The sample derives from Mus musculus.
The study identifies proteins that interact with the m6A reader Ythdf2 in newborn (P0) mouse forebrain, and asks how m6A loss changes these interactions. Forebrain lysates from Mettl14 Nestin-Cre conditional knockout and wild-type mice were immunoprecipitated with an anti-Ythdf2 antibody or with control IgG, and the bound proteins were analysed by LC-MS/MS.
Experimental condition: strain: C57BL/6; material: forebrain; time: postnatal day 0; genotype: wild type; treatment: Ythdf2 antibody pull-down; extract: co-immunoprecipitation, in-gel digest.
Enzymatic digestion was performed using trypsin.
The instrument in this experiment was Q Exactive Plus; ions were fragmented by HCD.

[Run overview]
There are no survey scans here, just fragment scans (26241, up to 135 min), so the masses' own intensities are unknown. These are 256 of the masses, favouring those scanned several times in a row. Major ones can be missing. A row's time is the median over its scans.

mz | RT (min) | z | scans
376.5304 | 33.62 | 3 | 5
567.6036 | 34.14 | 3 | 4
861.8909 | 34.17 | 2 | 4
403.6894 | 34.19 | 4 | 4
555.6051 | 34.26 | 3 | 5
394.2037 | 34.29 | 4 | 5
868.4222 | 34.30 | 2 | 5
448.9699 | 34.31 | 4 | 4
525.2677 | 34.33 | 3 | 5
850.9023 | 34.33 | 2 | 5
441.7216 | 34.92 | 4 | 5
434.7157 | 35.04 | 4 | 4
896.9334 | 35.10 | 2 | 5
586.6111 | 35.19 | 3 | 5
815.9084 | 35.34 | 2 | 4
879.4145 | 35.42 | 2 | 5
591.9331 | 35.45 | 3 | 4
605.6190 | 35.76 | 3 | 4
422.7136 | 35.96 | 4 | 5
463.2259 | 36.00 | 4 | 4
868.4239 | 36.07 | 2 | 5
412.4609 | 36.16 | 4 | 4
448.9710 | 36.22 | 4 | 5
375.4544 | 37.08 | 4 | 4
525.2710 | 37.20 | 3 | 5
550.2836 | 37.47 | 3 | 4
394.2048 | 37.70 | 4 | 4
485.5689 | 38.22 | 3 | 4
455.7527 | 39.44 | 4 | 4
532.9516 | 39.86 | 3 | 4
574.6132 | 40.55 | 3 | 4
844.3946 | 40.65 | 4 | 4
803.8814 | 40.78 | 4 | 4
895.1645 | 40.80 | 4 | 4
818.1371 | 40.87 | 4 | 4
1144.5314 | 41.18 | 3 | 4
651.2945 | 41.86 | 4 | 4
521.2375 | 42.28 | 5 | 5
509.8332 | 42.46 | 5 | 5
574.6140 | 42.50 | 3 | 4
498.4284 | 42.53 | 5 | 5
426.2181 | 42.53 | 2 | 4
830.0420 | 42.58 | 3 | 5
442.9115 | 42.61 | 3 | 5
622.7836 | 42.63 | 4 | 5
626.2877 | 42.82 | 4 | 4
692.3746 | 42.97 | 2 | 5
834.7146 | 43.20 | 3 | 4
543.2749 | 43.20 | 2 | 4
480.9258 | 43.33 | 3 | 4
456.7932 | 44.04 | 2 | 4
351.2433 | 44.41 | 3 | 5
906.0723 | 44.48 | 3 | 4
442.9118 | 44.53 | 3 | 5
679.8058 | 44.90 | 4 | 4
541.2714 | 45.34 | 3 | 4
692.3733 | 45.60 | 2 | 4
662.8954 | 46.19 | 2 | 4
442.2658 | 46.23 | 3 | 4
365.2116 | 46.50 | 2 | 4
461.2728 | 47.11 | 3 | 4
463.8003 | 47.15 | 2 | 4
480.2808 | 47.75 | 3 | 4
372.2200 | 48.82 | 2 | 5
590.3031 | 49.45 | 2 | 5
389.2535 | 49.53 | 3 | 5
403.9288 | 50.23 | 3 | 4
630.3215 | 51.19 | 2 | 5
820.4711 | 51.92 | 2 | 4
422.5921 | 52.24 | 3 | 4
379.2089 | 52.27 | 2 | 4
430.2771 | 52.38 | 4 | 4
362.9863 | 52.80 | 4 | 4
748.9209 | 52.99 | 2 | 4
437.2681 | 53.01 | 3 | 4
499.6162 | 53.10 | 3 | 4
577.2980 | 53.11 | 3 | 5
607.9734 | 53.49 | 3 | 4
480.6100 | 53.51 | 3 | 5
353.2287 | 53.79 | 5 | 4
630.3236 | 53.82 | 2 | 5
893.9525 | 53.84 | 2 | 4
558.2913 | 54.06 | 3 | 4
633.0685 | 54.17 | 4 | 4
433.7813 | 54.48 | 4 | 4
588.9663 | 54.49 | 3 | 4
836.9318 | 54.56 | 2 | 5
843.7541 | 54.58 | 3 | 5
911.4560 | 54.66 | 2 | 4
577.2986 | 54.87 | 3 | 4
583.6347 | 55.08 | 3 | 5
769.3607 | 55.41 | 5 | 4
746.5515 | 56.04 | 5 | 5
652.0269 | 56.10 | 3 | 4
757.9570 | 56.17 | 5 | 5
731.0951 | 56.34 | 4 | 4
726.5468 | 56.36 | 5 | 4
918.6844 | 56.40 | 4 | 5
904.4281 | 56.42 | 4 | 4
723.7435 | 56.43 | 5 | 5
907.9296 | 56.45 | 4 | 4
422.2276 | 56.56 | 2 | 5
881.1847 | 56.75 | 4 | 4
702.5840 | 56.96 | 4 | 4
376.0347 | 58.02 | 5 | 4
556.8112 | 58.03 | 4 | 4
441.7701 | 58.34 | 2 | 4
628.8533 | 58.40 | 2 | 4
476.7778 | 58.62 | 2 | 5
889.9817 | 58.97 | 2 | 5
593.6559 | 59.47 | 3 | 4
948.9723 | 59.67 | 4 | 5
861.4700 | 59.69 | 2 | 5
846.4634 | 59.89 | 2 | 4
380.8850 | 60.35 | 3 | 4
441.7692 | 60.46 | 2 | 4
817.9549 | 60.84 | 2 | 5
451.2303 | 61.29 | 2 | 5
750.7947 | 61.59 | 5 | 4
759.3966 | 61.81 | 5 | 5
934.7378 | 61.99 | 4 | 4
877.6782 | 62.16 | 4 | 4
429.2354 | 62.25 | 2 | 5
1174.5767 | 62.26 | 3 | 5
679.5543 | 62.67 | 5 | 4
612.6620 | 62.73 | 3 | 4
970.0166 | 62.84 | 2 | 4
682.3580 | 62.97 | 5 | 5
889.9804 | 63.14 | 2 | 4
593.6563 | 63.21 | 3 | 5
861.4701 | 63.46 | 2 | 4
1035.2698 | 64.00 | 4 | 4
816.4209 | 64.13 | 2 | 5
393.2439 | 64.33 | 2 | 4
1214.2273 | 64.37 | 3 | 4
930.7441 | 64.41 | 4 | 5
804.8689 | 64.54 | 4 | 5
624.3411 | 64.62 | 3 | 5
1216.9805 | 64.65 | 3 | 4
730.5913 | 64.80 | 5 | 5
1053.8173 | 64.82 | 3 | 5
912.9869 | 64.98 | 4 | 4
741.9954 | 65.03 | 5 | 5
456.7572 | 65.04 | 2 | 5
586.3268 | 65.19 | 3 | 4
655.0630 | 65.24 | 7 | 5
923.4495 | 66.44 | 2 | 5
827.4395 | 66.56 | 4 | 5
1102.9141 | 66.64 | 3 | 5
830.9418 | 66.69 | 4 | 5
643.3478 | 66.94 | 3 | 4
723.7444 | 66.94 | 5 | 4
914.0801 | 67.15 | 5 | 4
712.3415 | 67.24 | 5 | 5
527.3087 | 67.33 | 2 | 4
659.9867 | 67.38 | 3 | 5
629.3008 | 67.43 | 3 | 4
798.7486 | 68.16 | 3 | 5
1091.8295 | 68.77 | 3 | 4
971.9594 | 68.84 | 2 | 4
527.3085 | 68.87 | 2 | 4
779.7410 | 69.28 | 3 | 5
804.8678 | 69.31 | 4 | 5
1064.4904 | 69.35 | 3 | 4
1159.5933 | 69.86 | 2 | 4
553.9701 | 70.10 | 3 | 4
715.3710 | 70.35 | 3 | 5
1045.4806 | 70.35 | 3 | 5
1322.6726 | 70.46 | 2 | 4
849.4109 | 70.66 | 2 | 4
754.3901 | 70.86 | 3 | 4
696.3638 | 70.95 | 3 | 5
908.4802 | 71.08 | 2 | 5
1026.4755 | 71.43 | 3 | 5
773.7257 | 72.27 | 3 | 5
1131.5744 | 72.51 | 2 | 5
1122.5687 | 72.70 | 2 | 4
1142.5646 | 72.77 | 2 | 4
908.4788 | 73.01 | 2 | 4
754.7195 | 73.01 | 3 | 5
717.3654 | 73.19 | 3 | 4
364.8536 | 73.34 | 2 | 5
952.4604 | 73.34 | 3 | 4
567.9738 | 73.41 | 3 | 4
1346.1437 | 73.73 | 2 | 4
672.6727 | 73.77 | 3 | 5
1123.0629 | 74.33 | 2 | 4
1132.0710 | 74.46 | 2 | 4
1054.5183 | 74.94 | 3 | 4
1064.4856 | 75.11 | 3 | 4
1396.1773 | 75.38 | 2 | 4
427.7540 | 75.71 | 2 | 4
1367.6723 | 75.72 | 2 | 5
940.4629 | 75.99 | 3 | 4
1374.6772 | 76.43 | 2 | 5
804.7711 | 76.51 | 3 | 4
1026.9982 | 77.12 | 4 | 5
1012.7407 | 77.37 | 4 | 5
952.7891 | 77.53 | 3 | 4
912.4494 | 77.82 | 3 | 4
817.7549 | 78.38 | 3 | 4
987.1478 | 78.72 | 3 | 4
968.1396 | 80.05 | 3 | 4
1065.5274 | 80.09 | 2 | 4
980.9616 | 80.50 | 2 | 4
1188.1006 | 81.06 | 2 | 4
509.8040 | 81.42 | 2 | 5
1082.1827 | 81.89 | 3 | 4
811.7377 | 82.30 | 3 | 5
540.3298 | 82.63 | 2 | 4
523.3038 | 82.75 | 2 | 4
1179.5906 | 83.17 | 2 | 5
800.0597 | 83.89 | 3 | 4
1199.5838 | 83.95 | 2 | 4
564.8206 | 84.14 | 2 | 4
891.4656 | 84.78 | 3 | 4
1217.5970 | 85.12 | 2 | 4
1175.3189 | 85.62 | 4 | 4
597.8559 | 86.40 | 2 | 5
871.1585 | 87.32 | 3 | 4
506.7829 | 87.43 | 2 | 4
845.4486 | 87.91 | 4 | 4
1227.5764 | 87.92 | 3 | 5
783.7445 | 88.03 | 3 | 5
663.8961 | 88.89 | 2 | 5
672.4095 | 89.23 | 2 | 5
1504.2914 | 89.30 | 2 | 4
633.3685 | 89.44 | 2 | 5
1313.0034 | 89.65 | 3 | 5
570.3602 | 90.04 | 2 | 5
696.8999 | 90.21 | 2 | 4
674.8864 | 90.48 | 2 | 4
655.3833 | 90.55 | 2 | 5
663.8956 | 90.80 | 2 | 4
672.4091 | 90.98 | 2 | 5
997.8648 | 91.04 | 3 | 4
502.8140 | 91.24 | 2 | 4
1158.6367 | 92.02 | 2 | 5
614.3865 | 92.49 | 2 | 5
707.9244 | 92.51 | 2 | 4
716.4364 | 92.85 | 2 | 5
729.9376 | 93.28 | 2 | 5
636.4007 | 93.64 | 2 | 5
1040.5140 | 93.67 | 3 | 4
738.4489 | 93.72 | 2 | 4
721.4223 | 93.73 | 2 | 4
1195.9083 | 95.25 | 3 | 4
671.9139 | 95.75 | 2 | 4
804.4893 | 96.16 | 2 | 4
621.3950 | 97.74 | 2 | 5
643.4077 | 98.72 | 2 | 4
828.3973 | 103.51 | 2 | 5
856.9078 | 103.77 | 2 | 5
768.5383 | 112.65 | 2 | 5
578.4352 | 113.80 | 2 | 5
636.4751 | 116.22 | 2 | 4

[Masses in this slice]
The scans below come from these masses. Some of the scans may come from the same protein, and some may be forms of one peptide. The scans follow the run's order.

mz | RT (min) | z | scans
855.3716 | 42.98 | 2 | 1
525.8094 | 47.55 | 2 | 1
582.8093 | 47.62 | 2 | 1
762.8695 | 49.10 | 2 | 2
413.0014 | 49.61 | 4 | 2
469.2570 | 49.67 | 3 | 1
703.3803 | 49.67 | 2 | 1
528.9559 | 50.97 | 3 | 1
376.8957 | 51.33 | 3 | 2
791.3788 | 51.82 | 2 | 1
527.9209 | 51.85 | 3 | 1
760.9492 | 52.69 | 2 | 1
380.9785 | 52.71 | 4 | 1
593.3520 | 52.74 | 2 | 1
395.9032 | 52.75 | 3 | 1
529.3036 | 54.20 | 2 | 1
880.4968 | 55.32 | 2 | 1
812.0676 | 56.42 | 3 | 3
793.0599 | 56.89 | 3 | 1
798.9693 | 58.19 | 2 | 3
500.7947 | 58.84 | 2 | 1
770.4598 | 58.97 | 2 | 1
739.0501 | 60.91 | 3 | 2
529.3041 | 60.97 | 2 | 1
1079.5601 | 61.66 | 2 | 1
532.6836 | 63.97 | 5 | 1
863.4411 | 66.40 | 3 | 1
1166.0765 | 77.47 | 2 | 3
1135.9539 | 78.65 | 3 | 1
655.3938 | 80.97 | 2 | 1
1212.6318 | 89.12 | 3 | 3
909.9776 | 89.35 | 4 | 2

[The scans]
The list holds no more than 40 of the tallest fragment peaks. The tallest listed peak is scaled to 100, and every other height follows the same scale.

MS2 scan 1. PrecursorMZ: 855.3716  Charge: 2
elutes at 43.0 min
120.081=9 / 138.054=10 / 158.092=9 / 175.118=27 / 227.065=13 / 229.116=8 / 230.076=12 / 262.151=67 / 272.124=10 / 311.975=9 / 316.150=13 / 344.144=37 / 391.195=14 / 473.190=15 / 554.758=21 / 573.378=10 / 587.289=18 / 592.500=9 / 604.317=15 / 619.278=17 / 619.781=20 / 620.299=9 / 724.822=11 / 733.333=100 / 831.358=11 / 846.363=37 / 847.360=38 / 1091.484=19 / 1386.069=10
Explained peaks:
y1 +R	175.118
y2 +S	262.151
y3 +E	391.195
y5 +GR	604.317
y9^2	554.758
y10^2 +E	619.278
y12^2 +VE	733.333
b3 +[Acetyl]-SDV	344.144
b4 +E	473.190
y1-17	158.092
y5-17	587.289
y9-17	1091.484
y12-17^2	724.822
b2-18	227.065
a3	316.150
prec-18^2	846.363
internal VE	229.116
immonium F	120.081
y10^2 13C	619.781
What it could be: {"[Acetyl]-SDVEENNFEGRESR": "99%"}
Source protein: Transformer-2 protein homolog alpha (Tra2a, Q6PFR5)

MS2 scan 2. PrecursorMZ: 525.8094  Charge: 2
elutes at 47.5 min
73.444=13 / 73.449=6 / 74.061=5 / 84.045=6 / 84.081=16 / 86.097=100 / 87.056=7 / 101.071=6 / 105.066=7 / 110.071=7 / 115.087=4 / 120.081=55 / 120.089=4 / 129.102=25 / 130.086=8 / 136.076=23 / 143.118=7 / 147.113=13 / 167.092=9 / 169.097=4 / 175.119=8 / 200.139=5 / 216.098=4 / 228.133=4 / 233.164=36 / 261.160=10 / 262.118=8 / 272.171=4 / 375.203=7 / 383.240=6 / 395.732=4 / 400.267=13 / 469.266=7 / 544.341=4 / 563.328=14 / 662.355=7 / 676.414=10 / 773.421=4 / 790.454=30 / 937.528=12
Explained peaks:
y1 +K	147.113
y3 +PR	400.267
y4 +Y	563.328
y5 +L	676.414
y6 +N	790.454
y6^2	395.732
y7 +F	937.528
y7^2	469.266
b2 +IF	261.160
b3 +N	375.203
y1-18	129.102
y1-17	130.086
y3-17	383.240
a2	233.164
internal NL-28	200.139
internal NL	228.133
internal FN	262.118
immonium K-17	84.081
immonium L/I	86.097
immonium N	87.056
immonium F	120.081
immonium Y	136.076
What it could be: {"IFNLYPRK": "99%"}
Source protein: Dihydropyrimidinase-related protein 1 (Crmp1, P97427) (or a close relative)

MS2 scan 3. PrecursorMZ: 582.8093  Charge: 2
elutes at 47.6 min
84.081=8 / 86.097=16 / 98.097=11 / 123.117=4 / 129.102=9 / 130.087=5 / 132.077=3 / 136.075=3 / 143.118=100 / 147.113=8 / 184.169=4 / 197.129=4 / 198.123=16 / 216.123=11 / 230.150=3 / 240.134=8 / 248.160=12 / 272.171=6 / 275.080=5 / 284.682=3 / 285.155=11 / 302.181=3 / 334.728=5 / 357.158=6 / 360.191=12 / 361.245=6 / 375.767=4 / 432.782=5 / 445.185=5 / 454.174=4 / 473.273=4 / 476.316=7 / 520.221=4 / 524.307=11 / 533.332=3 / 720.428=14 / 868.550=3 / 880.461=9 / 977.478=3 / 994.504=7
Explained peaks:
y1 +K	147.113
y2 +T	248.160
y3 +I	361.245
y4 +Y	524.307
y6 +PV	720.428
y7 +C[Carbamidomethyl]	880.461
y8 +N	994.504
b2 +[Carbamidomethyl]-IN	285.155
b3 +C[Carbamidomethyl]	445.185
y1-18	129.102
y1-17	130.087
y2-18	230.150
y8-17	977.478
a1	143.118
internal PV	197.129
internal NC[Carbamidomethyl]	275.080
internal C[Carbamidomethyl]PV	357.158
internal PVY	360.191
internal PVYI	473.273
internal C[Carbamidomethyl]PVY	520.221
immonium K-17	84.081
immonium L/I	86.097
immonium Y	136.075
What it could be: {"[Carbamidomethyl]-INC[Carbamidomethyl]PVYITK": "90%"}
Source protein: Dihydropyrimidinase-related protein 1 (Crmp1, P97427)

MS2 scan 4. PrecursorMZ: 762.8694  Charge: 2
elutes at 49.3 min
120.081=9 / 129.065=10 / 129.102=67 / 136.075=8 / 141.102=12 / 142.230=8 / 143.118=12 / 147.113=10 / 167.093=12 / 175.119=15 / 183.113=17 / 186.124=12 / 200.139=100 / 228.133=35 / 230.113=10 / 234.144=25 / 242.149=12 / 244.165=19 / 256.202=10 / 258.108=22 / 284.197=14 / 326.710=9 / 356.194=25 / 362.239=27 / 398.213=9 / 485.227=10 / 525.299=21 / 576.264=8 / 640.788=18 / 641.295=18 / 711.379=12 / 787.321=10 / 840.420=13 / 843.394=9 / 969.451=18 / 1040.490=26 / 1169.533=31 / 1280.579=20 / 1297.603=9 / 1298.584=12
Explained peaks:
y1 +K	147.113
y2 +S	234.144
y3 +K	362.239
y4 +Y	525.299
y5 +W	711.379
y6 +E	840.420
y7 +E	969.451
y8 +A	1040.490
y9 +E	1169.533
y10 +Q	1297.603
b2 +NL	228.133
b3 +Q	356.194
b4 +E	485.227
y1-18	129.102
y9-18^2	576.264
y10-17	1280.579
y10-17^2	640.788
a2	200.139
internal QE-28	230.113
internal LQ	242.149
internal QE	258.108
immonium Y	136.075
y10-17^2 13C	641.295
What it could be: {"NLQEAEEWYKSK": "99%"}
Source protein: Vimentin (Vim, P20152) (or a close relative)

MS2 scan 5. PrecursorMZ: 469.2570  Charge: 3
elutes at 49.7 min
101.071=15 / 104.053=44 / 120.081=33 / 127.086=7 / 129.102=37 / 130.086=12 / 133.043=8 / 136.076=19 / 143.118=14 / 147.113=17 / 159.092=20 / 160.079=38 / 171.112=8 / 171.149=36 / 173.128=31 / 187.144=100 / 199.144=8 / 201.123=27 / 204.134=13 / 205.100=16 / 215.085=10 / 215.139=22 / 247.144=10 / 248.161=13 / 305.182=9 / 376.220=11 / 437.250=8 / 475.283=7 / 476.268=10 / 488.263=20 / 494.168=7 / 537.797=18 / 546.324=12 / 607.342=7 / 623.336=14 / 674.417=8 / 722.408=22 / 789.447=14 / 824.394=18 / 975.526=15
Explained peaks:
y1 +K	147.113
y2 +G	204.134
y3 +T	305.182
y4 +A	376.220
y5 +V	475.283
y6 +A	546.324
y7 +K	674.417
y8 +D	789.447
y9 +W	975.526
y9^2	488.263
y10^2 +V	537.797
y1-18	129.102
y1-17	130.086
b2-18	215.085
a2	205.100
immonium M	104.053
immonium W	159.092
What it could be: {"MTVVWDKAVATGK": "98%"}
Source protein: Dihydropyrimidinase-related protein 1 (Crmp1, P97427)

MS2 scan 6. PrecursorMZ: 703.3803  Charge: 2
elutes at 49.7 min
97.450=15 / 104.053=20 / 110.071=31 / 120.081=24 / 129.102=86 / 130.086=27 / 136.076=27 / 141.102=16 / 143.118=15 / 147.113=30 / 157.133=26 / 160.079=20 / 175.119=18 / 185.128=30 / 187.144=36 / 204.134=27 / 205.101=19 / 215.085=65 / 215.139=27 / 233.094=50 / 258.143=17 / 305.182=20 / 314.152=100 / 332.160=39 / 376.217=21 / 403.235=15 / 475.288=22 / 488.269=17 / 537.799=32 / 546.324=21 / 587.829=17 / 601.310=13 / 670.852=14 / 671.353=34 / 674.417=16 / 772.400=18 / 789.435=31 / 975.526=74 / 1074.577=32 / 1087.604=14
Same neutral mass as scan 5, in a different charge state and at about the same time. Shared peaks include scan 5's y4, y5, y6, y7, y8, y9, y9^2 and y10^2.
Explained peaks:
y1 +K	147.113
y2 +G	204.134
y3 +T	305.182
y4 +A	376.217
y5 +V	475.288
y6 +A	546.324
y7 +K	674.417
y8 +D	789.435
y9 +W	975.526
y9^2	488.269
y10 +V	1074.577
y10^2	537.799
b2 +MT	233.094
b3 +V	332.160
y1-18	129.102
y1-17	130.086
b2-18	215.085
b3-18	314.152
a2	205.101
immonium M	104.053
What it could be: {"MTVVWDKAVATGK": "99%"}
Source protein: Dihydropyrimidinase-related protein 1 (Crmp1, P97427)

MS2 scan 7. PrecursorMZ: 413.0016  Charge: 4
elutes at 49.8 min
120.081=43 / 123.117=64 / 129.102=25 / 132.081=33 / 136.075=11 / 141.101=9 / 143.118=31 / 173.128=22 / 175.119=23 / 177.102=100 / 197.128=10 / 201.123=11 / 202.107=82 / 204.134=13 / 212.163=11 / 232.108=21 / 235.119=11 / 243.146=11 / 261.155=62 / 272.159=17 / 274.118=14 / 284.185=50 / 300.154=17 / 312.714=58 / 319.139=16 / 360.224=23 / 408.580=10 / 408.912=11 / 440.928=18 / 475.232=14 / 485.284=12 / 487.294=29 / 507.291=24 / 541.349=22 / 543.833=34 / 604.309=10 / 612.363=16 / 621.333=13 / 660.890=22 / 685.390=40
Explained peaks:
y1 +R	175.119
y8^2	487.294
y9^2 +I	543.833
y10^2 +H	612.363
y10^3	408.580
y11^2 +P	660.890
y11^3	440.928
y10^3 13C	408.912
What it could be: {"KSIPHITSDRLLIR": "90%"}
Source protein: Dihydropyrimidinase-related protein 1 (Crmp1, P97427)

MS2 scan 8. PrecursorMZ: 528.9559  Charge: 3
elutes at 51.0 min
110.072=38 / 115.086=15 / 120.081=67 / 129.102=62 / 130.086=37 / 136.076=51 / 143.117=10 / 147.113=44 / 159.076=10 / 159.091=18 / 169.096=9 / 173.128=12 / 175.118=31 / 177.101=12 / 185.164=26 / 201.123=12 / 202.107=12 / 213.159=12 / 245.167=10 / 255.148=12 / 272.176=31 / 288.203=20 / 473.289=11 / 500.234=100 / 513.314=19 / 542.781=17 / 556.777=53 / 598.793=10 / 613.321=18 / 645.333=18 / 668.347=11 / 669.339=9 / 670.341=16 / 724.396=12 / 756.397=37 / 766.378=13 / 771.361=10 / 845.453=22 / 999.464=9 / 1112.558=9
Explained peaks:
y1 +K	147.113
y11^2	724.396
b7	999.464
b7^2	500.234
b8 +L	1112.558
b8^2	556.777
b9^2 +L	613.321
b10^2 +N	670.341
y1-18	129.102
y1-17	130.086
immonium H	110.072
immonium Y	136.076
What it could be: {"HLRE[Carbamidomethyl]YQDLLNVK": "35%", "HLREYQD[Carbamidomethyl]LLNVK": "30%", "H[Carbamidomethyl]LREYQDLLNVK": "5%"}
Source protein: Vimentin (Vim, P20152) (or a close relative), if the peptide is right

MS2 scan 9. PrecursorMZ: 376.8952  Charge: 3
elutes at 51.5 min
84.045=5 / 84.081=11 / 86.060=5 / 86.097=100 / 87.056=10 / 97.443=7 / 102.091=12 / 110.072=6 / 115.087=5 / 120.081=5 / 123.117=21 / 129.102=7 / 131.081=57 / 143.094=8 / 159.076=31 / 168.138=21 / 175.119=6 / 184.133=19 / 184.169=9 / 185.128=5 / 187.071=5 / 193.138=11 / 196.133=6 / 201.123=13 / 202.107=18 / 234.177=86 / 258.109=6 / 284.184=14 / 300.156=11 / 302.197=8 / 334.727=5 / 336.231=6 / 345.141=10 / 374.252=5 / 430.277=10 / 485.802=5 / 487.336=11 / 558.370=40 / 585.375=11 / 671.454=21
Explained peaks:
y3 +ARK	374.252
y4 +L	487.336
y5 +A	558.370
y6 +I	671.454
y6^2	336.231
y9^2 +ADI	485.802
b2 +SA	159.076
b4 +AD	345.141
y1-18	129.102
a2	131.081
internal IA	185.128
internal AD	187.071
internal AAD	258.109
internal ADI	300.156
immonium K-17	84.081
immonium L/I	86.097
What it could be: {"SAADIIALARK": "99%"}
Source protein: Dihydropyrimidinase-related protein 1 (Crmp1, P97427)

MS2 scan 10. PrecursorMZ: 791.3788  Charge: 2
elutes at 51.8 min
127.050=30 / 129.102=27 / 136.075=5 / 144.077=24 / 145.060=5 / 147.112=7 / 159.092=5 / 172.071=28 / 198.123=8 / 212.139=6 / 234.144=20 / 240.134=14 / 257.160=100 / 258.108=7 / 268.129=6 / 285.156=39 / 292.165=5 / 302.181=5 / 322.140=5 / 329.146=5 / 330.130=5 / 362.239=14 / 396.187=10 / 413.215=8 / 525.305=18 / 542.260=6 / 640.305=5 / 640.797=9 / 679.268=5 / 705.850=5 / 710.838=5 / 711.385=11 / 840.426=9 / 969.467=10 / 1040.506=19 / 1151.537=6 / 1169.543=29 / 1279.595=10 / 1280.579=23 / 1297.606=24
Against scan 4, this peptide measures about 57.02 Da heavier. Recurring here: scan 4's y3, y4, y5, y6, y7, y8, y9 and y10. Moved by the same mass: that scan's b2 to 285.156, b3 to 413.215.
Explained peaks:
y1 +K	147.112
y2 +S	234.144
y3 +K	362.239
y4 +Y	525.305
y5 +W	711.385
y6 +E	840.426
y7 +E	969.467
y8 +A	1040.506
y9 +E	1169.543
y10 +Q	1297.606
y11^2 +L	705.850
b1 +[Carbamidomethyl]-N	172.071
b2 +L	285.156
b3 +Q	413.215
b4 +E	542.260
y1-18	129.102
y9-18	1151.537
y10-18	1279.595
y10-17	1280.579
y10-18^2	640.305
y10-17^2	640.797
b2-17	268.129
b3-17	396.187
a1	144.077
a2	257.160
internal QE	258.108
internal YK	292.165
internal QEA	329.146
internal EAE	330.130
immonium Y	136.075
immonium W	159.092
What it could be: {"[Carbamidomethyl]-NLQEAEEWYKSK": "75%"}
Source protein: Vimentin (Vim, P20152) (or a close relative), if the peptide is right

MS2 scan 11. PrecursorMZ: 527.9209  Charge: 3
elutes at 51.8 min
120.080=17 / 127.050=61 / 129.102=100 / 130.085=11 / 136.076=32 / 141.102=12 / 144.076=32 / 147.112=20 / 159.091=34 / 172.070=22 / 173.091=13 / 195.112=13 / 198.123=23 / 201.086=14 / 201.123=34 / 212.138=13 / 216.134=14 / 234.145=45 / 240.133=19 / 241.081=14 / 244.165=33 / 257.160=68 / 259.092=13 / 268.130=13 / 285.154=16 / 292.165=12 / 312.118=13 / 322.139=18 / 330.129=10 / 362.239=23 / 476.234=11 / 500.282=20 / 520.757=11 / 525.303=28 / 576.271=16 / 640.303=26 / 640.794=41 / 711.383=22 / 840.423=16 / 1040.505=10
Compared with scan 4, the neutral mass is about 57.02 Da heavier. Shared peaks include scan 4's y1, y2, y3, y4, y5, y6 and y8. Moved by the same mass: that scan's b2 to 285.154.
Explained peaks:
y1 +K	147.112
y2 +S	234.145
y3 +K	362.239
y4 +Y	525.303
y5 +W	711.383
y6 +E	840.423
y8 +AE	1040.505
y8^2	520.757
b1 +[Carbamidomethyl]-N	172.070
b2 +L	285.154
y1-18	129.102
y1-17	130.085
y2-18	216.134
y7-18^2	476.234
y9-18^2	576.271
y10-18^2	640.303
y10-17^2	640.794
b2-17	268.130
a1	144.076
a2	257.160
internal EA-28	173.091
internal EA	201.086
internal EE-18	241.081
internal EE	259.092
internal YK	292.165
internal EAE-18	312.118
internal EAE	330.129
immonium Y	136.076
immonium W	159.091
What it could be: {"[Carbamidomethyl]-NLQEAEEWYKSK": "80%"}
Source protein: Vimentin (Vim, P20152) (or a close relative), if the peptide is right

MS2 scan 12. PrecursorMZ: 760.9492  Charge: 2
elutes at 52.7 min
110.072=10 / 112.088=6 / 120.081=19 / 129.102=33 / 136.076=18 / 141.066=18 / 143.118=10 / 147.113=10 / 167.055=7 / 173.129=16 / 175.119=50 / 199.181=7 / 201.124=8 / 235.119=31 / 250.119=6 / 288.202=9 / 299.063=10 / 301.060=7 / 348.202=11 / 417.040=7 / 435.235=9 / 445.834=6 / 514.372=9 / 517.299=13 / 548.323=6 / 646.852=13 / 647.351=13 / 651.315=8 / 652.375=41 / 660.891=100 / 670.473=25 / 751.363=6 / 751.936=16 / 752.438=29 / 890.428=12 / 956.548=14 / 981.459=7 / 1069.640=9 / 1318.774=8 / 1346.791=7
Explained peaks:
y1 +R	175.119
y2 +I	288.202
y4 +LL	514.372
y5 +R	670.473
y11^2	660.891
b2 +SI	201.124
b4 +PH	435.235
b5 +I	548.323
b12	1346.791
y8-17	956.548
y9-17	1069.640
y11-17^2	652.375
a2	173.129
prec-18^2	751.936
prec-17^2	752.438
internal PH	235.119
internal IPH	348.202
internal PHITSD	651.315
immonium H	110.072
immonium R-17	112.088
What it could be: {"SIPHITSDRLLIR": "99%"}
Source protein: Dihydropyrimidinase-related protein 1 (Crmp1, P97427)

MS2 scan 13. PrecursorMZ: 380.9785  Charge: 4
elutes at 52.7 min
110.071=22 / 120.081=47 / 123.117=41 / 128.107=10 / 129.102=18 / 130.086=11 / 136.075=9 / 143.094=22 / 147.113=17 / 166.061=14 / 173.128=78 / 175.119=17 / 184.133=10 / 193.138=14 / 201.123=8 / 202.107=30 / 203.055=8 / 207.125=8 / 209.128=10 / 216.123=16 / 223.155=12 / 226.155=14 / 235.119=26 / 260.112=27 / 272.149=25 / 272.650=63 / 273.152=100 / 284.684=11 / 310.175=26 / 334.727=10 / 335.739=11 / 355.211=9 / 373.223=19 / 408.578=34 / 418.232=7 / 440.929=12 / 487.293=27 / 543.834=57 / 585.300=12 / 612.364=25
Relative to scan 7, this peptide measures about 128.09 Da lighter. Shared peaks include that scan's y1, y8^2, y9^2, y10^2, y10^3 and y11^3.
Explained peaks:
y1 +R	175.119
y5^2	335.739
y8^2 +TSD	487.293
y9^2 +I	543.834
y10^2 +H	612.364
y10^3	408.578
y11^3 +P	440.929
b2 +SI	201.123
a2	173.128
immonium H	110.071
What it could be: {"SIPHITSDRLLIR": "99%"}
Source protein: Dihydropyrimidinase-related protein 1 (Crmp1, P97427)

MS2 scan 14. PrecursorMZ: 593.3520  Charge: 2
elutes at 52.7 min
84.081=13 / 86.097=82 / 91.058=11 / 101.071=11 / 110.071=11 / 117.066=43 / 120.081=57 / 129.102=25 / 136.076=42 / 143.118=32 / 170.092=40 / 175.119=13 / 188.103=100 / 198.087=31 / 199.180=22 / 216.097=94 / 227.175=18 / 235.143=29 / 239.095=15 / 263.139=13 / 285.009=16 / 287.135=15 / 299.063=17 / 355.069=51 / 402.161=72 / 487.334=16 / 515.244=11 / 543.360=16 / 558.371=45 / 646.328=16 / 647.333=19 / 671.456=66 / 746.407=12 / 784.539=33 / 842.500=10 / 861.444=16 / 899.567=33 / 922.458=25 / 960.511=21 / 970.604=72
Relative to scan 9, this peptide measures about 57.03 Da heavier. Recurring here: scan 9's y4, y5 and y6. Shifted by that mass: scan 9's b2 to 216.097, b4 to 402.161.
Explained peaks:
y4	487.334
y5 +A	558.371
y6 +I	671.456
y7 +I	784.539
y8 +D	899.567
y9 +A	970.604
b2 +[Carbamidomethyl]-SA	216.097
b3 +A	287.135
b4 +D	402.161
b5 +I	515.244
y1-18	129.102
b2-18	198.087
a1	117.066
a2	188.103
internal II-28	199.180
internal II	227.175
immonium K-17	84.081
immonium L/I	86.097
What it could be: {"[Carbamidomethyl]-SAADIIALARK": "65%"}
Source protein: Dihydropyrimidinase-related protein 1 (Crmp1, P97427), if the peptide is right

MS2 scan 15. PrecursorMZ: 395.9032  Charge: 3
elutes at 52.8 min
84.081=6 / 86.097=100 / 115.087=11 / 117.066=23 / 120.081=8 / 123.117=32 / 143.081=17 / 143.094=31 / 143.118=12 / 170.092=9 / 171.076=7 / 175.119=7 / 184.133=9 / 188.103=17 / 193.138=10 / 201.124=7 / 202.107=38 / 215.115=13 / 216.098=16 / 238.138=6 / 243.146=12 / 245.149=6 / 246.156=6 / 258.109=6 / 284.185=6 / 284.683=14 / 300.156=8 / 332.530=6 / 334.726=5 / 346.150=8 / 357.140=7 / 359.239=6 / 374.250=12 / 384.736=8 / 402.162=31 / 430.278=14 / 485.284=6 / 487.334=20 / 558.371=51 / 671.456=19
Compared with scan 9, this peptide measures about 57.02 Da heavier. The peaks in common include scan 9's y3, y4, y5 and y6. Moved by the same mass: scan 9's b2 to 216.098, b4 to 402.162.
Explained peaks:
y3 +ARK	374.250
y4 +L	487.334
y5 +A	558.371
y6 +I	671.456
b2 +[Carbamidomethyl]-SA	216.098
b4 +AD	402.162
a1	117.066
a2	188.103
internal AA-28	115.087
internal AA	143.081
internal AAD	258.109
internal ADI	300.156
immonium K-17	84.081
immonium L/I	86.097
What it could be: {"[Carbamidomethyl]-SAADIIALARK": "70%"}
Source protein: Dihydropyrimidinase-related protein 1 (Crmp1, P97427), if the peptide is right

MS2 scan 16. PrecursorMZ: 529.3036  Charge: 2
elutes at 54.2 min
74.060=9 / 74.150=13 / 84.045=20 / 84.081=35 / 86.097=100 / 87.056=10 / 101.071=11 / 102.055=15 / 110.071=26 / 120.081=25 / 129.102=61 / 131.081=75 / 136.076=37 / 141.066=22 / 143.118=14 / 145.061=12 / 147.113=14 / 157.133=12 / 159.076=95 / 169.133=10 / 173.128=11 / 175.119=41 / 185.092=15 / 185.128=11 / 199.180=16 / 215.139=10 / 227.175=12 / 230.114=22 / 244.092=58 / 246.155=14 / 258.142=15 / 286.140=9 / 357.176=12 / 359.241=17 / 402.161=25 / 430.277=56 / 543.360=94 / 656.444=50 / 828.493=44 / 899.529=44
Explained peaks:
y1 +R	175.119
y2 +A	246.155
y3 +L	359.241
y4 +A	430.277
y5 +I	543.360
y6 +I	656.444
y7 +D[Carbamidomethyl]	828.493
y8 +A	899.529
b2 +SA	159.076
b3 +A	230.114
b4 +D[Carbamidomethyl]	402.161
b2-18	141.066
a2	131.081
internal IA-28	157.133
internal IA	185.128
internal II-28	199.180
internal II	227.175
internal AD[Carbamidomethyl]	244.092
internal D[Carbamidomethyl]I-28	258.142
internal D[Carbamidomethyl]I	286.140
internal AD[Carbamidomethyl]I	357.176
immonium L/I	86.097
What it could be: {"SAAD[Carbamidomethyl]IIALAR": "90%"}
Source protein: Dihydropyrimidinase-related protein 1 (Crmp1, P97427)

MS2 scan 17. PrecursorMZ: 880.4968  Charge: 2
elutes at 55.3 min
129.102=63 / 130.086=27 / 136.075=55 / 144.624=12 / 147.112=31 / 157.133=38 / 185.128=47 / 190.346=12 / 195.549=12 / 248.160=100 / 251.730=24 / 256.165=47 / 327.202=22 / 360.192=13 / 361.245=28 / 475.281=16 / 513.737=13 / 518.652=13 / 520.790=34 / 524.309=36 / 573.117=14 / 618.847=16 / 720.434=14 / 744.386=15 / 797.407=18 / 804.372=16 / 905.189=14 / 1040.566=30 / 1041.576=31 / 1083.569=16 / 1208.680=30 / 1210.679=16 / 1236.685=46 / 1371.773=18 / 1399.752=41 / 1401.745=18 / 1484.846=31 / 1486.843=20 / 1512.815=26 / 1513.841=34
Against scan 3, the neutral mass is about 595.38 Da heavier. Shared peaks include that scan's y1, y2, y3, y4 and y6. Shifted by that mass: that scan's b3 to 1040.566 (b10 here).
Explained peaks:
y1 +K	147.112
y2 +T	248.160
y3 +I	361.245
y4 +Y	524.309
y6 +PV	720.434
b2 +AI	185.128
b3 +A	256.165
b10	1040.566
b10^2	520.790
b12 +PV	1236.685
b12^2	618.847
b13 +Y	1399.752
y1-18	129.102
y1-17	130.086
a2	157.133
internal PVY	360.192
immonium Y	136.075
b10 13C	1041.576
What it could be: {"AIAIAGRINC[Carbamidomethyl]PVYITK": "90%"}
Source protein: Dihydropyrimidinase-related protein 1 (Crmp1, P97427)

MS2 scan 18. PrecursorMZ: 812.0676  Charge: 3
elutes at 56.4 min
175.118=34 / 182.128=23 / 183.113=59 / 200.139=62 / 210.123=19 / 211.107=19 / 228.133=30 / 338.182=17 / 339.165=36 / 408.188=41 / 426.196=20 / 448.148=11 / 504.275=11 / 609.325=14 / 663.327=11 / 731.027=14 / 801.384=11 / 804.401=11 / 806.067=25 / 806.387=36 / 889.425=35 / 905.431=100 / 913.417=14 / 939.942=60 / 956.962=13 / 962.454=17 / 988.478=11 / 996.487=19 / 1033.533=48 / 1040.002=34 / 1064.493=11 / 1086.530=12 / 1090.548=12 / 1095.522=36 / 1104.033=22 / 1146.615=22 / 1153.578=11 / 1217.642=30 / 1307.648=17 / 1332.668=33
Explained peaks:
y1 +R	175.118
y4 +SLE	504.275
y8	905.431
y9 +K	1033.533
y10 +L	1146.615
y11 +A	1217.642
y11^2	609.325
y12 +D	1332.668
y15^2 +C[Carbamidomethyl]E[Carbamidomethyl]V	889.425
y16^2 +T	939.942
y17^2 +L	996.487
y18^2 +S	1040.002
y19^2 +Q	1104.033
y20^2 +V	1153.578
b2 +QV	228.133
y19-17^2	1095.522
b2-18	210.123
b2-17	211.107
b3-18	338.182
b3-17	339.165
b4-17	426.196
b17-18^2	956.962
a2	200.139
prec-18^3	806.067
prec-17^3	806.387
internal TC[Carbamidomethyl]E[Carbamidomethyl]	448.148
What it could be: {"QVQSLTC[Carbamidomethyl]E[Carbamidomethyl]VDALKGTNESLER": "70%"}
Source protein: Vimentin (Vim, P20152), if the peptide is right

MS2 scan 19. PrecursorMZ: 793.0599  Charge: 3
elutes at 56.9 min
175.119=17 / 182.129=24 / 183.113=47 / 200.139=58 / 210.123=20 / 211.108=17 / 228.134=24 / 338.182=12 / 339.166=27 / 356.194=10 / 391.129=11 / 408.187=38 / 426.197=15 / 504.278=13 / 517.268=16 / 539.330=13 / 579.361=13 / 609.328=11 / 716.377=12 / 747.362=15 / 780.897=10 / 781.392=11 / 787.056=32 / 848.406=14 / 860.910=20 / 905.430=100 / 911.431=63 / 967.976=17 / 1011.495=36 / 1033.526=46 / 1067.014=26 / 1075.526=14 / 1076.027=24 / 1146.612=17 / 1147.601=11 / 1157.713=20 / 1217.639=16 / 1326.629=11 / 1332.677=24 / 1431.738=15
Explained peaks:
y1 +R	175.119
y4 +SLE	504.278
y6 +NE	747.362
y7 +T	848.406
y8 +G	905.430
y9 +K	1033.526
y9^2	517.268
y10 +L	1146.612
y11 +A	1217.639
y11^2	609.328
y12 +D	1332.677
y13 +V	1431.738
y13^2	716.377
y14^2 +E	780.897
y15^2 +C[Carbamidomethyl]	860.910
y16^2 +T	911.431
y17^2 +L	967.976
y18^2 +S	1011.495
y19^2 +Q	1075.526
b2 +QV	228.134
b3 +Q	356.194
y19-17^2	1067.014
b2-18	210.123
b2-17	211.108
b3-18	338.182
b3-17	339.166
b4-17	426.197
b12-18	1326.629
a2	200.139
prec-18^3	787.056
internal TC[Carbamidomethyl]E	391.129
y14^2 13C	781.392
y19^2 13C	1076.027
What it could be: {"QVQSLTC[Carbamidomethyl]EVDALKGTNESLER": "99%"}
Source protein: Vimentin (Vim, P20152)

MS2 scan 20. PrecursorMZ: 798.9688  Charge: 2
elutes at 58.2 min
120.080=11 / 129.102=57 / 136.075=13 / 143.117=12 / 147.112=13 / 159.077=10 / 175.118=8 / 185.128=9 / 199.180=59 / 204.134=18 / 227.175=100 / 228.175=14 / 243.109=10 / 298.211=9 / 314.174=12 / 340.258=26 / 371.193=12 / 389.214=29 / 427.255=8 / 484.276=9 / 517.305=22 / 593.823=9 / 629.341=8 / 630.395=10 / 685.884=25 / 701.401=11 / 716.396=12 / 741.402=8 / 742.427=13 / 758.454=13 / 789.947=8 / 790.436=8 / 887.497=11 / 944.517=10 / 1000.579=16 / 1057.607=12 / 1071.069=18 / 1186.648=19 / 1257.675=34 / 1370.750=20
Explained peaks:
y1 +K	147.112
y2 +G	204.134
y4 +GQ	389.214
y5 +K	517.305
y6 +L	630.395
y7 +Q	758.454
y8 +E	887.497
y9 +L	1000.579
y10 +E[Carbamidomethyl]	1186.648
y10^2	593.823
y11 +A	1257.675
y11^2	629.341
y12 +L	1370.750
y12^2	685.884
y13^2 +L	742.427
b2 +IL	227.175
b3 +L	340.258
y1-18	129.102
a2	199.180
internal LA	185.128
internal GQG	243.109
internal LLA	298.211
internal LAE[Carbamidomethyl]	371.193
internal LLAE[Carbamidomethyl]	484.276
What it could be: {"ILLAE[Carbamidomethyl]LEQLKGQGK": "55%", "ILLAELE[Carbamidomethyl]QLKGQGK": "15%"}
Source protein: Vimentin (Vim, P20152), if the peptide is right

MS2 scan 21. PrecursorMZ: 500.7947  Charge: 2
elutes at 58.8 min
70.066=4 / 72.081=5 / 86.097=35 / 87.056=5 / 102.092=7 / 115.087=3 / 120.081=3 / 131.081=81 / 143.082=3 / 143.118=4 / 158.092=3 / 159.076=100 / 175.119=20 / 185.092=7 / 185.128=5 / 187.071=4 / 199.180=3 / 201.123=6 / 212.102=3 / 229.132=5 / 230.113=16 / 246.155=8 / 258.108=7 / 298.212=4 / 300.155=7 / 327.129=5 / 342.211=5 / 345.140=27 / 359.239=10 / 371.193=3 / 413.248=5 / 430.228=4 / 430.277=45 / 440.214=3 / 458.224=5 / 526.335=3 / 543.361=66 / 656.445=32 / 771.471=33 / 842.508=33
Compared with scan 16, the neutral mass is about 57.02 Da lighter. Shared peaks include scan 16's b2, b3, y1, y2, y3, y4, y5 and y6. Shifted by that mass: that scan's b4 to 345.140, y7 to 771.471, y8 to 842.508.
Explained peaks:
y1 +R	175.119
y2 +A	246.155
y3 +L	359.239
y4 +A	430.277
y5 +I	543.361
y6 +I	656.445
y7 +D	771.471
y8 +A	842.508
b2 +SA	159.076
b3 +A	230.113
b4 +D	345.140
b5 +I	458.224
y1-17	158.092
y2-17	229.132
y3-17	342.211
y4-17	413.248
y5-17	526.335
b3-18	212.102
b4-18	327.129
b5-18	440.214
a2	131.081
a5	430.228
internal AA-28	115.087
internal AA	143.082
internal IA	185.128
internal AD	187.071
internal AAD	258.108
internal IIA	298.212
internal ADI	300.155
internal AADI	371.193
immonium L/I	86.097
What it could be: {"SAADIIALAR": "99%"}
Source protein: Dihydropyrimidinase-related protein 1 (Crmp1, P97427)

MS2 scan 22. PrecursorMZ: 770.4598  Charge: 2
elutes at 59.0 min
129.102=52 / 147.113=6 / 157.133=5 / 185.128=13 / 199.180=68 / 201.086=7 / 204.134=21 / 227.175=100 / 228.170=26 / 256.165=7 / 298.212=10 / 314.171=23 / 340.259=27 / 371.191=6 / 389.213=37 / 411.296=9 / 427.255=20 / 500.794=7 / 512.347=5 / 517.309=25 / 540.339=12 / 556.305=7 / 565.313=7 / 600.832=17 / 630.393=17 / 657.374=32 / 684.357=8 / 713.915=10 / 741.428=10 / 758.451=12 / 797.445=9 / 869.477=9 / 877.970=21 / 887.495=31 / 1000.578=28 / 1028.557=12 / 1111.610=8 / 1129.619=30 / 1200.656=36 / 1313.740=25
Explained peaks:
y1 +K	147.113
y2 +G	204.134
y4 +GQ	389.213
y5 +K	517.309
y6 +L	630.393
y7 +Q	758.451
y8 +E	887.495
y9 +L	1000.578
y9^2	500.794
y10 +E	1129.619
y10^2	565.313
y11 +A	1200.656
y11^2	600.832
y12 +L	1313.740
y12^2	657.374
y13^2 +L	713.915
b2 +IL	227.175
b3 +L	340.259
b4 +A	411.296
b5 +E	540.339
y1-18	129.102
y7-17	741.428
y8-18	869.477
y10-18	1111.610
y10-18^2	556.305
a2	199.180
a5	512.347
internal LA-28	157.133
internal LA	185.128
internal AE	201.086
internal LLA	298.212
internal LAE	314.171
internal LEQ	371.191
internal LLAE	427.255
What it could be: {"ILLAELEQLKGQGK": "99%"}
Source protein: Vimentin (Vim, P20152)

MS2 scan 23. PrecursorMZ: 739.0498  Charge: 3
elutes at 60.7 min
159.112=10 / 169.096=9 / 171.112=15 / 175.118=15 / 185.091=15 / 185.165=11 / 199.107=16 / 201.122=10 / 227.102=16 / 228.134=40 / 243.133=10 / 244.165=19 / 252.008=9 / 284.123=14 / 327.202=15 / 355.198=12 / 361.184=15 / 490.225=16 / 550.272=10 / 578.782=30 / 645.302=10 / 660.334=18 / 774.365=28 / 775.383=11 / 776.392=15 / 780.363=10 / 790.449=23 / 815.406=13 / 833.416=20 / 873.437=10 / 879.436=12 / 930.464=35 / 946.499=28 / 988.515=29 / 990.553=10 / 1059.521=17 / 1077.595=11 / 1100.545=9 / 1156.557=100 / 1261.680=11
Explained peaks:
y1 +R	175.118
y2 +E[Carbamidomethyl]	361.184
y3 +E	490.225
y5 +GI	660.334
y6 +N	774.365
y7 +V	873.437
y8 +G	930.464
y10 +PE	1156.557
y10^2	578.782
b2 +AV	171.112
b3 +G	228.134
b8	833.416
b9 +L	946.499
b8-18	815.406
internal PE-28	199.107
internal PE	227.102
internal IE	243.133
internal PEG	284.123
What it could be: {"AVGKDNFTLIPEGVNGIEE[Carbamidomethyl]R": "70%", "AVGKDNFTLIPEGVNGIE[Carbamidomethyl]ER": "5%"}
Source protein: Dihydropyrimidinase-related protein 1 (Crmp1, P97427) (or a close relative), if the peptide is right

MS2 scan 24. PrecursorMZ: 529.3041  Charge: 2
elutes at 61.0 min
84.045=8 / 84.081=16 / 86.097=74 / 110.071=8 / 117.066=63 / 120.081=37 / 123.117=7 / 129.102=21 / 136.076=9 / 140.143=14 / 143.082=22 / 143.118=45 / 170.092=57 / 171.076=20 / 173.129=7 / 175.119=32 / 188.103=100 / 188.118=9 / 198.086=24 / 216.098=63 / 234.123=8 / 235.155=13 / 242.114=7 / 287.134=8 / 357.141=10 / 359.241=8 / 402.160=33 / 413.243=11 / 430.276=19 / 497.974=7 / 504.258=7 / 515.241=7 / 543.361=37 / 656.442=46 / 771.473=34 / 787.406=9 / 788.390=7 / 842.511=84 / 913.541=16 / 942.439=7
Same precursor as scan 16, but 7 min later. A modification may sit on another residue here, which would move the fragments between the two sites. Recurring here: that scan's b4, y1, y3, y4, y5 and y6.
Explained peaks:
y1 +R	175.119
y3 +LA	359.241
y4 +A	430.276
y5 +I	543.361
y6 +I	656.442
y7 +D	771.473
y8 +A	842.511
y9 +A	913.541
b2 +[Carbamidomethyl]-SA	216.098
b3 +A	287.134
b4 +D	402.160
b5 +I	515.241
y4-17	413.243
b2-18	198.086
a1	117.066
a2	188.103
internal AA	143.082
immonium L/I	86.097
What it could be: {"[Carbamidomethyl]-SAADIIALAR": "85%"}
Source protein: Dihydropyrimidinase-related protein 1 (Crmp1, P97427)

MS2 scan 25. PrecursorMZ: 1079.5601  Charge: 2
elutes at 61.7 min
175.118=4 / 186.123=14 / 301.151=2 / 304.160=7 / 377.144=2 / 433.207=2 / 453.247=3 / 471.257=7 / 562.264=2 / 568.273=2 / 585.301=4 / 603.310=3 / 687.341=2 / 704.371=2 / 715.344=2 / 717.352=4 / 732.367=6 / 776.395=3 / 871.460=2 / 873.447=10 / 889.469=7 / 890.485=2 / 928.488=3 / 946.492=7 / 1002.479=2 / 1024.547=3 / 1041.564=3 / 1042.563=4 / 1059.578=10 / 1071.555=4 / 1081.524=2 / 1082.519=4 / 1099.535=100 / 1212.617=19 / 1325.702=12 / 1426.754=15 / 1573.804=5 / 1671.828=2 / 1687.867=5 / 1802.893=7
Explained peaks:
y1 +R	175.118
y2 +E	304.160
y3 +E	433.207
y5 +GI	603.310
y6 +N	717.352
y8 +GV	873.447
y9 +E	1002.479
y10 +P	1099.535
y11 +I	1212.617
y12 +L	1325.702
y13 +T	1426.754
y14 +F	1573.804
y15 +N	1687.867
y16 +D	1802.893
b5	471.257
b6 +N	585.301
b7 +F	732.367
b9 +TL	946.492
b10 +I	1059.578
y10-18	1081.524
y10-17	1082.519
b5-18	453.247
b6-17	568.273
b7-17	715.344
b9-18	928.488
b10-18	1041.564
b10-17	1042.563
a7	704.371
internal GK	186.123
internal GKD	301.151
internal DNF	377.144
What it could be: {"AVGKDNFTLIPEGVNGIEER": "99%"}
Source protein: Dihydropyrimidinase-related protein 1 (Crmp1, P97427) (or a close relative)

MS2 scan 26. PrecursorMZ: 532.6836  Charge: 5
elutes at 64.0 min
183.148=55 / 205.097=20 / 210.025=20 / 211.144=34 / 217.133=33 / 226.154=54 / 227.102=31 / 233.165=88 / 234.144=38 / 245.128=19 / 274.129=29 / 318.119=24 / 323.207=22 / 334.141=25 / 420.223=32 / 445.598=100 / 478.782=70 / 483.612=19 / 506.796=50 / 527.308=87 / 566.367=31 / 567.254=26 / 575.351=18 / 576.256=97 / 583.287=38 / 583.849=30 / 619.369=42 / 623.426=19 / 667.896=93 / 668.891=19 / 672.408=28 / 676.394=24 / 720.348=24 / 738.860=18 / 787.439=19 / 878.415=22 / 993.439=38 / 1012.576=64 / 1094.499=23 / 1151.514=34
Explained peaks:
y2 +SK	234.144
y3 +W	420.223
y4 +Y	583.287
y5 +H	720.348
y7 +GT	878.415
y8 +D	993.439
y9 +T	1094.499
y10 +G	1151.514
y10^2	576.256
b6	623.426
b9^2 +FGE	478.782
b10^2 +P	527.308
b11^2 +I	583.849
b12^2 +A	619.369
y10-18^2	567.254
internal FGE	334.141
What it could be: {"KKGPLVFGEPIAASLGTDGTHYWSK": "99%"}
Source protein: Dihydropyrimidinase-related protein 1 (Crmp1, P97427)

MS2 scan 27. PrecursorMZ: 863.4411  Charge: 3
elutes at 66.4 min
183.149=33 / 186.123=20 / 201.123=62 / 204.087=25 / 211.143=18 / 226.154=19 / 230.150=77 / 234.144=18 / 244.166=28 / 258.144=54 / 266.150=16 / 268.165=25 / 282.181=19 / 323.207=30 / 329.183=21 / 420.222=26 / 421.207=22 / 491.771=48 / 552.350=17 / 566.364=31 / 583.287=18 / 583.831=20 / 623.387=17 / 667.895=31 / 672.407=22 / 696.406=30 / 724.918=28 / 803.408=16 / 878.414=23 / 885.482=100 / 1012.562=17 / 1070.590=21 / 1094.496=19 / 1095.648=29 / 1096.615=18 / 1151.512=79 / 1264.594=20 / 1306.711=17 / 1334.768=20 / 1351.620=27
Compared with scan 26, the neutral mass is about 71.08 Da lighter. Shared peaks include scan 26's y2, y3, y4, y7, y9 and y10. Moved by the same mass, divided by the ion's charge: scan 26's b6 to 552.350 (b5 here), b10^2 to 491.771 (b9^2 here), b12^2 to 583.831 (b11^2 here).
Explained peaks:
y2 +SK	234.144
y3 +W	420.222
y4 +Y	583.287
y7 +GTH	878.414
y9 +TD	1094.496
y10 +G	1151.512
y11 +L	1264.594
y12 +S	1351.620
b1 +[Carbamidomethyl]-K	186.123
b5	552.350
b8 +FGE	885.482
b9^2 +P	491.771
b11^2 +IA	583.831
b5-17^2	268.165
b13-18	1306.711
internal PL-28	183.149
internal SL	201.123
internal PL	211.143
internal SLG	258.144
internal PIA	282.181
internal ASLG	329.183
What it could be: {"[Carbamidomethyl]-KGPLVFGEPIAASLGTDGTHYWSK": "65%", "K[Carbamidomethyl]GPLVFGEPIAASLGTDGTHYWSK": "10%"}
Source protein: Dihydropyrimidinase-related protein 1 (Crmp1, P97427), if the peptide is right

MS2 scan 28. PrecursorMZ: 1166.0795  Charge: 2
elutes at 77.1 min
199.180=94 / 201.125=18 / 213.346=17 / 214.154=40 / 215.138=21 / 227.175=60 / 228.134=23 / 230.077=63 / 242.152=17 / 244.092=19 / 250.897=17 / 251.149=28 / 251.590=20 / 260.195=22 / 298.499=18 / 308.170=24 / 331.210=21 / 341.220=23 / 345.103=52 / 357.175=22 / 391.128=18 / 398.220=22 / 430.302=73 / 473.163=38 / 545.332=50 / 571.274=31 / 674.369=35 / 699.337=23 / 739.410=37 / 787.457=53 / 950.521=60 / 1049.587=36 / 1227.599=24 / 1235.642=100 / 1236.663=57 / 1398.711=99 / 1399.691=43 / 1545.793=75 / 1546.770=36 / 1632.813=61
Explained peaks:
y2 +IK	260.195
y4 +GL	430.302
y5 +D	545.332
y6 +E	674.369
y7 +L	787.457
y8 +Y	950.521
y9 +V	1049.587
y11 +AD	1235.642
y12 +Y	1398.711
y13 +F	1545.793
y14 +S	1632.813
b2 +II	227.175
b3 +N	341.220
b5 +DD	571.274
b6 +Q	699.337
a2	199.180
internal IN	228.134
internal ND	230.077
internal DQ	244.092
internal NDD	345.103
internal NDDQ	473.163
What it could be: {"IINDDQSFYADVYLEDGLIK": "99%"}
Source protein: Dihydropyrimidinase-related protein 1 (Crmp1, P97427)

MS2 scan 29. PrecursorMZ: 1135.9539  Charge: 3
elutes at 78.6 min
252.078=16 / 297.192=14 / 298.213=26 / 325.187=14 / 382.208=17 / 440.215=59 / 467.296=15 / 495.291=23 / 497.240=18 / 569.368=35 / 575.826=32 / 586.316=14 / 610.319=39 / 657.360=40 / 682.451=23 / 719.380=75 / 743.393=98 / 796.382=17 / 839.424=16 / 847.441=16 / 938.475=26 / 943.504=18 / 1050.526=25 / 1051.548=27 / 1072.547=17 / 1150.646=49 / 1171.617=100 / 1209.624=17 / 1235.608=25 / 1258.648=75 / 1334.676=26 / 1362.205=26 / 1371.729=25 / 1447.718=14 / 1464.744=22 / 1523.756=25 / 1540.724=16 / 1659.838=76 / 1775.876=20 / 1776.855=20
Explained peaks:
y6	719.380
y7 +Q	847.441
y10 +PNL	1171.617
y10^2	586.316
y11 +S	1258.648
y12 +L	1371.729
y19^2	1050.526
y24^2	1362.205
b3 +ALL	298.213
b6 +ITG	569.368
b7 +I	682.451
y8-17	943.504
internal PNL	325.187
internal PLGN	382.208
What it could be: {"ALLITGIPERLQQADIEATLSPNLQPLGNYR isolated at M+1": "90%"}
Source protein: PNMA family member 8B (Pnma8b, G3X9N3)

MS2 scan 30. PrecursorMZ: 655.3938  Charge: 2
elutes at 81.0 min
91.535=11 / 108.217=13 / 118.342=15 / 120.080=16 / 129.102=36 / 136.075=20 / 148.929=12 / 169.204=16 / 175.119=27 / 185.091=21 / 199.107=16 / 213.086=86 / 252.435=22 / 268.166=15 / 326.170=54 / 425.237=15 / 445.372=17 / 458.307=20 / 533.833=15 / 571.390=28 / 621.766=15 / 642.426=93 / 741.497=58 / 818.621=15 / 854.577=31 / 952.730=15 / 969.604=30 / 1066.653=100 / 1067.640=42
Explained peaks:
y1 +R	175.119
y4 +LAV	458.307
y5 +L	571.390
y6 +A	642.426
y7 +V	741.497
y8 +L	854.577
y9 +D	969.604
y10 +P	1066.653
y10^2	533.833
internal PD-28	185.091
internal PD	213.086
internal PDL	326.170
internal VPDL	425.237
What it could be: {"SGVPDLVALLAVR": "99%"}
Source protein: PNMA family member 8B (Pnma8b, G3X9N3)

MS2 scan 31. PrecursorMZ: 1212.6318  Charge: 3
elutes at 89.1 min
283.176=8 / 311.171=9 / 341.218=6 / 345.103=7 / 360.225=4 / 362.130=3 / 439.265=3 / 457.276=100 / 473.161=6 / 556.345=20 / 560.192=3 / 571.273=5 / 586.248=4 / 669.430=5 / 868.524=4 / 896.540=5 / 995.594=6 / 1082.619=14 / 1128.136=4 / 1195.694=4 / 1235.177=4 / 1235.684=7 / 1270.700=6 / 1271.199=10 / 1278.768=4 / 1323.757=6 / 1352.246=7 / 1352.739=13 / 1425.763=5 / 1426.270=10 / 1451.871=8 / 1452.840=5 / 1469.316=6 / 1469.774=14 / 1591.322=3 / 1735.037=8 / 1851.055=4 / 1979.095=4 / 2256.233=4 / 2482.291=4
Against scan 28, this peptide measures about 1304.73 Da heavier. Recurring here: scan 28's b3 and b5. Shifted by that mass: that scan's y4 to 1735.037 (y17 here), y6 to 1979.095 (y19 here).
Explained peaks:
y4	360.225
y5 +P	457.276
y6 +V	556.345
y7 +I	669.430
y9 +NL	896.540
y11 +GE	1082.619
y12 +I	1195.694
y13 +Q	1323.757
y14 +K	1451.871
y17 +GLI	1735.037
y19 +ED	1979.095
y21^2 +YL	1128.136
y23^2 +DV	1235.177
y24^2 +A	1270.700
y25^2 +Y	1352.246
y26^2 +F	1425.763
b3 +IIN	341.218
b5 +DD	571.273
internal VPGG	311.171
internal NDD	345.103
internal NDDQ	473.161
y23^2 13C	1235.684
y24^2 13C	1271.199
y25^2 13C	1352.739
y26^2 13C	1426.270
What it could be: {"IINDDQSFYADVYLEDGLIKQIGENLIVPGGVK": "99%"}
Source protein: Dihydropyrimidinase-related protein 1 (Crmp1, P97427)

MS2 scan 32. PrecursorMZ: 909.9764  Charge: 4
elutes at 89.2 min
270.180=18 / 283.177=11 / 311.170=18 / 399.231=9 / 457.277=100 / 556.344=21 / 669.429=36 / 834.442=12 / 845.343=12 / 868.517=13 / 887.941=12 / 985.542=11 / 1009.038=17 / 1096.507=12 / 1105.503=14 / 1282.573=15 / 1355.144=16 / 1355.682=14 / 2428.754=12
Explained peaks:
y5	457.277
y6 +V	556.344
y7 +I	669.429
internal VPGG	311.170
What it could be: {"IINDDQSFYADVYLEDGLIKQIGENLIVPGGVK isolated at M+1": "30%", "IINDDQSFYADVYLEDGLIKQIGEN[Deamidated]LIVPGGVK": "20%", "IINDDQSFYADVYLEDGLIKQ[Deamidated]IGENLIVPGGVK": "10%"}
Source protein: Dihydropyrimidinase-related protein 1 (Crmp1, P97427), if the peptide is right

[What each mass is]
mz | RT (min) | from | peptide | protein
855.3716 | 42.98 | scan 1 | [Acetyl]-SDVEENNFEGRESR | Tra2a
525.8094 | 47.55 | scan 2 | IFNLYPRK | Crmp1 (or a close relative)
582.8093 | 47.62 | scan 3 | [Carbamidomethyl]-INC[Carbamidomethyl]PVYITK | Crmp1
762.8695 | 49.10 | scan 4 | NLQEAEEWYKSK | Vim (or a close relative)
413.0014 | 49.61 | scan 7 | KSIPHITSDRLLIR | Crmp1
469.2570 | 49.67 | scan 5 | MTVVWDKAVATGK | Crmp1
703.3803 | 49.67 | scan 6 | MTVVWDKAVATGK | Crmp1
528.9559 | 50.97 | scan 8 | HLRE[Carbamidomethyl]YQDLLNVK (only a guess) | Vim (or a close relative), if the peptide is right
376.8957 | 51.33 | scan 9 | SAADIIALARK | Crmp1
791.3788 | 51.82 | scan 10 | [Carbamidomethyl]-NLQEAEEWYKSK (uncertain) | Vim (or a close relative), if the peptide is right
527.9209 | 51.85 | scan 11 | [Carbamidomethyl]-NLQEAEEWYKSK (uncertain) | Vim (or a close relative), if the peptide is right
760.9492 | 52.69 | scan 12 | SIPHITSDRLLIR | Crmp1
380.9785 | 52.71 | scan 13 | SIPHITSDRLLIR | Crmp1
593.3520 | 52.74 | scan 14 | [Carbamidomethyl]-SAADIIALARK (uncertain) | Crmp1, if the peptide is right
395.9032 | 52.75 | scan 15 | [Carbamidomethyl]-SAADIIALARK (uncertain) | Crmp1, if the peptide is right
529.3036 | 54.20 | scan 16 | SAAD[Carbamidomethyl]IIALAR | Crmp1
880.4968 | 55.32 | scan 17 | AIAIAGRINC[Carbamidomethyl]PVYITK | Crmp1
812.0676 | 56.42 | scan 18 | QVQSLTC[Carbamidomethyl]E[Carbamidomethyl]VDALKGTNESLER (uncertain) | Vim, if the peptide is right
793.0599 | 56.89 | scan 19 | QVQSLTC[Carbamidomethyl]EVDALKGTNESLER | Vim
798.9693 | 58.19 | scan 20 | ILLAE[Carbamidomethyl]LEQLKGQGK (uncertain) | Vim, if the peptide is right
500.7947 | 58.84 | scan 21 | SAADIIALAR | Crmp1
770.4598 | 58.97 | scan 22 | ILLAELEQLKGQGK | Vim
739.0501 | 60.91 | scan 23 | AVGKDNFTLIPEGVNGIEE[Carbamidomethyl]R (uncertain) | Crmp1 (or a close relative), if the peptide is right
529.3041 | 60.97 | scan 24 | [Carbamidomethyl]-SAADIIALAR | Crmp1
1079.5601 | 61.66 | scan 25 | AVGKDNFTLIPEGVNGIEER | Crmp1 (or a close relative)
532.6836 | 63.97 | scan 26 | KKGPLVFGEPIAASLGTDGTHYWSK | Crmp1
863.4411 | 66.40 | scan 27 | [Carbamidomethyl]-KGPLVFGEPIAASLGTDGTHYWSK (uncertain) | Crmp1, if the peptide is right
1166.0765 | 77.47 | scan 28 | IINDDQSFYADVYLEDGLIK | Crmp1
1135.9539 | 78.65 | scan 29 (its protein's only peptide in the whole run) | ALLITGIPERLQQADIEATLSPNLQPLGNYR isolated at M+1 | Pnma8b (rests on one peptide)
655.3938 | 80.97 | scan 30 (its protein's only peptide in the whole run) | SGVPDLVALLAVR | Pnma8b (rests on one peptide)
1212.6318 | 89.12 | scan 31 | IINDDQSFYADVYLEDGLIKQIGENLIVPGGVK | Crmp1
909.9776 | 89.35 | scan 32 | IINDDQSFYADVYLEDGLIKQIGENLIVPGGVK isolated at M+1 (only a guess) | Crmp1, if the peptide is right

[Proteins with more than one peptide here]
- Scans 2, 3, 5, 6, 7, 9, 12, 13, 16, 17, 21, 24, 25, 26, 28 and 31: 12 peptides of Dihydropyrimidinase-related protein 1 (Crmp1, P97427). These scans cover residues 7-20, 24-56, 239-254, 259-293, 342-374 and 391-398 of its 572 residues. 2 of the peptides could also come from a close relative. Scans 14, 15, 23, 27 and 32 may belong here too.
- Scans 4, 19 and 22: 3 peptides of Vimentin (Vim, P20152). These scans cover residues 130-143, 283-294 and 322-342 of its 466 residues. 1 of the peptides could also come from a close relative. Scans 8, 10, 11, 18 and 20 may belong here too.
- Scans 29 and 30: 2 peptides of PNMA family member 8B (Pnma8b, G3X9N3). These scans cover residues 20-50 and 282-294 of its 661 residues.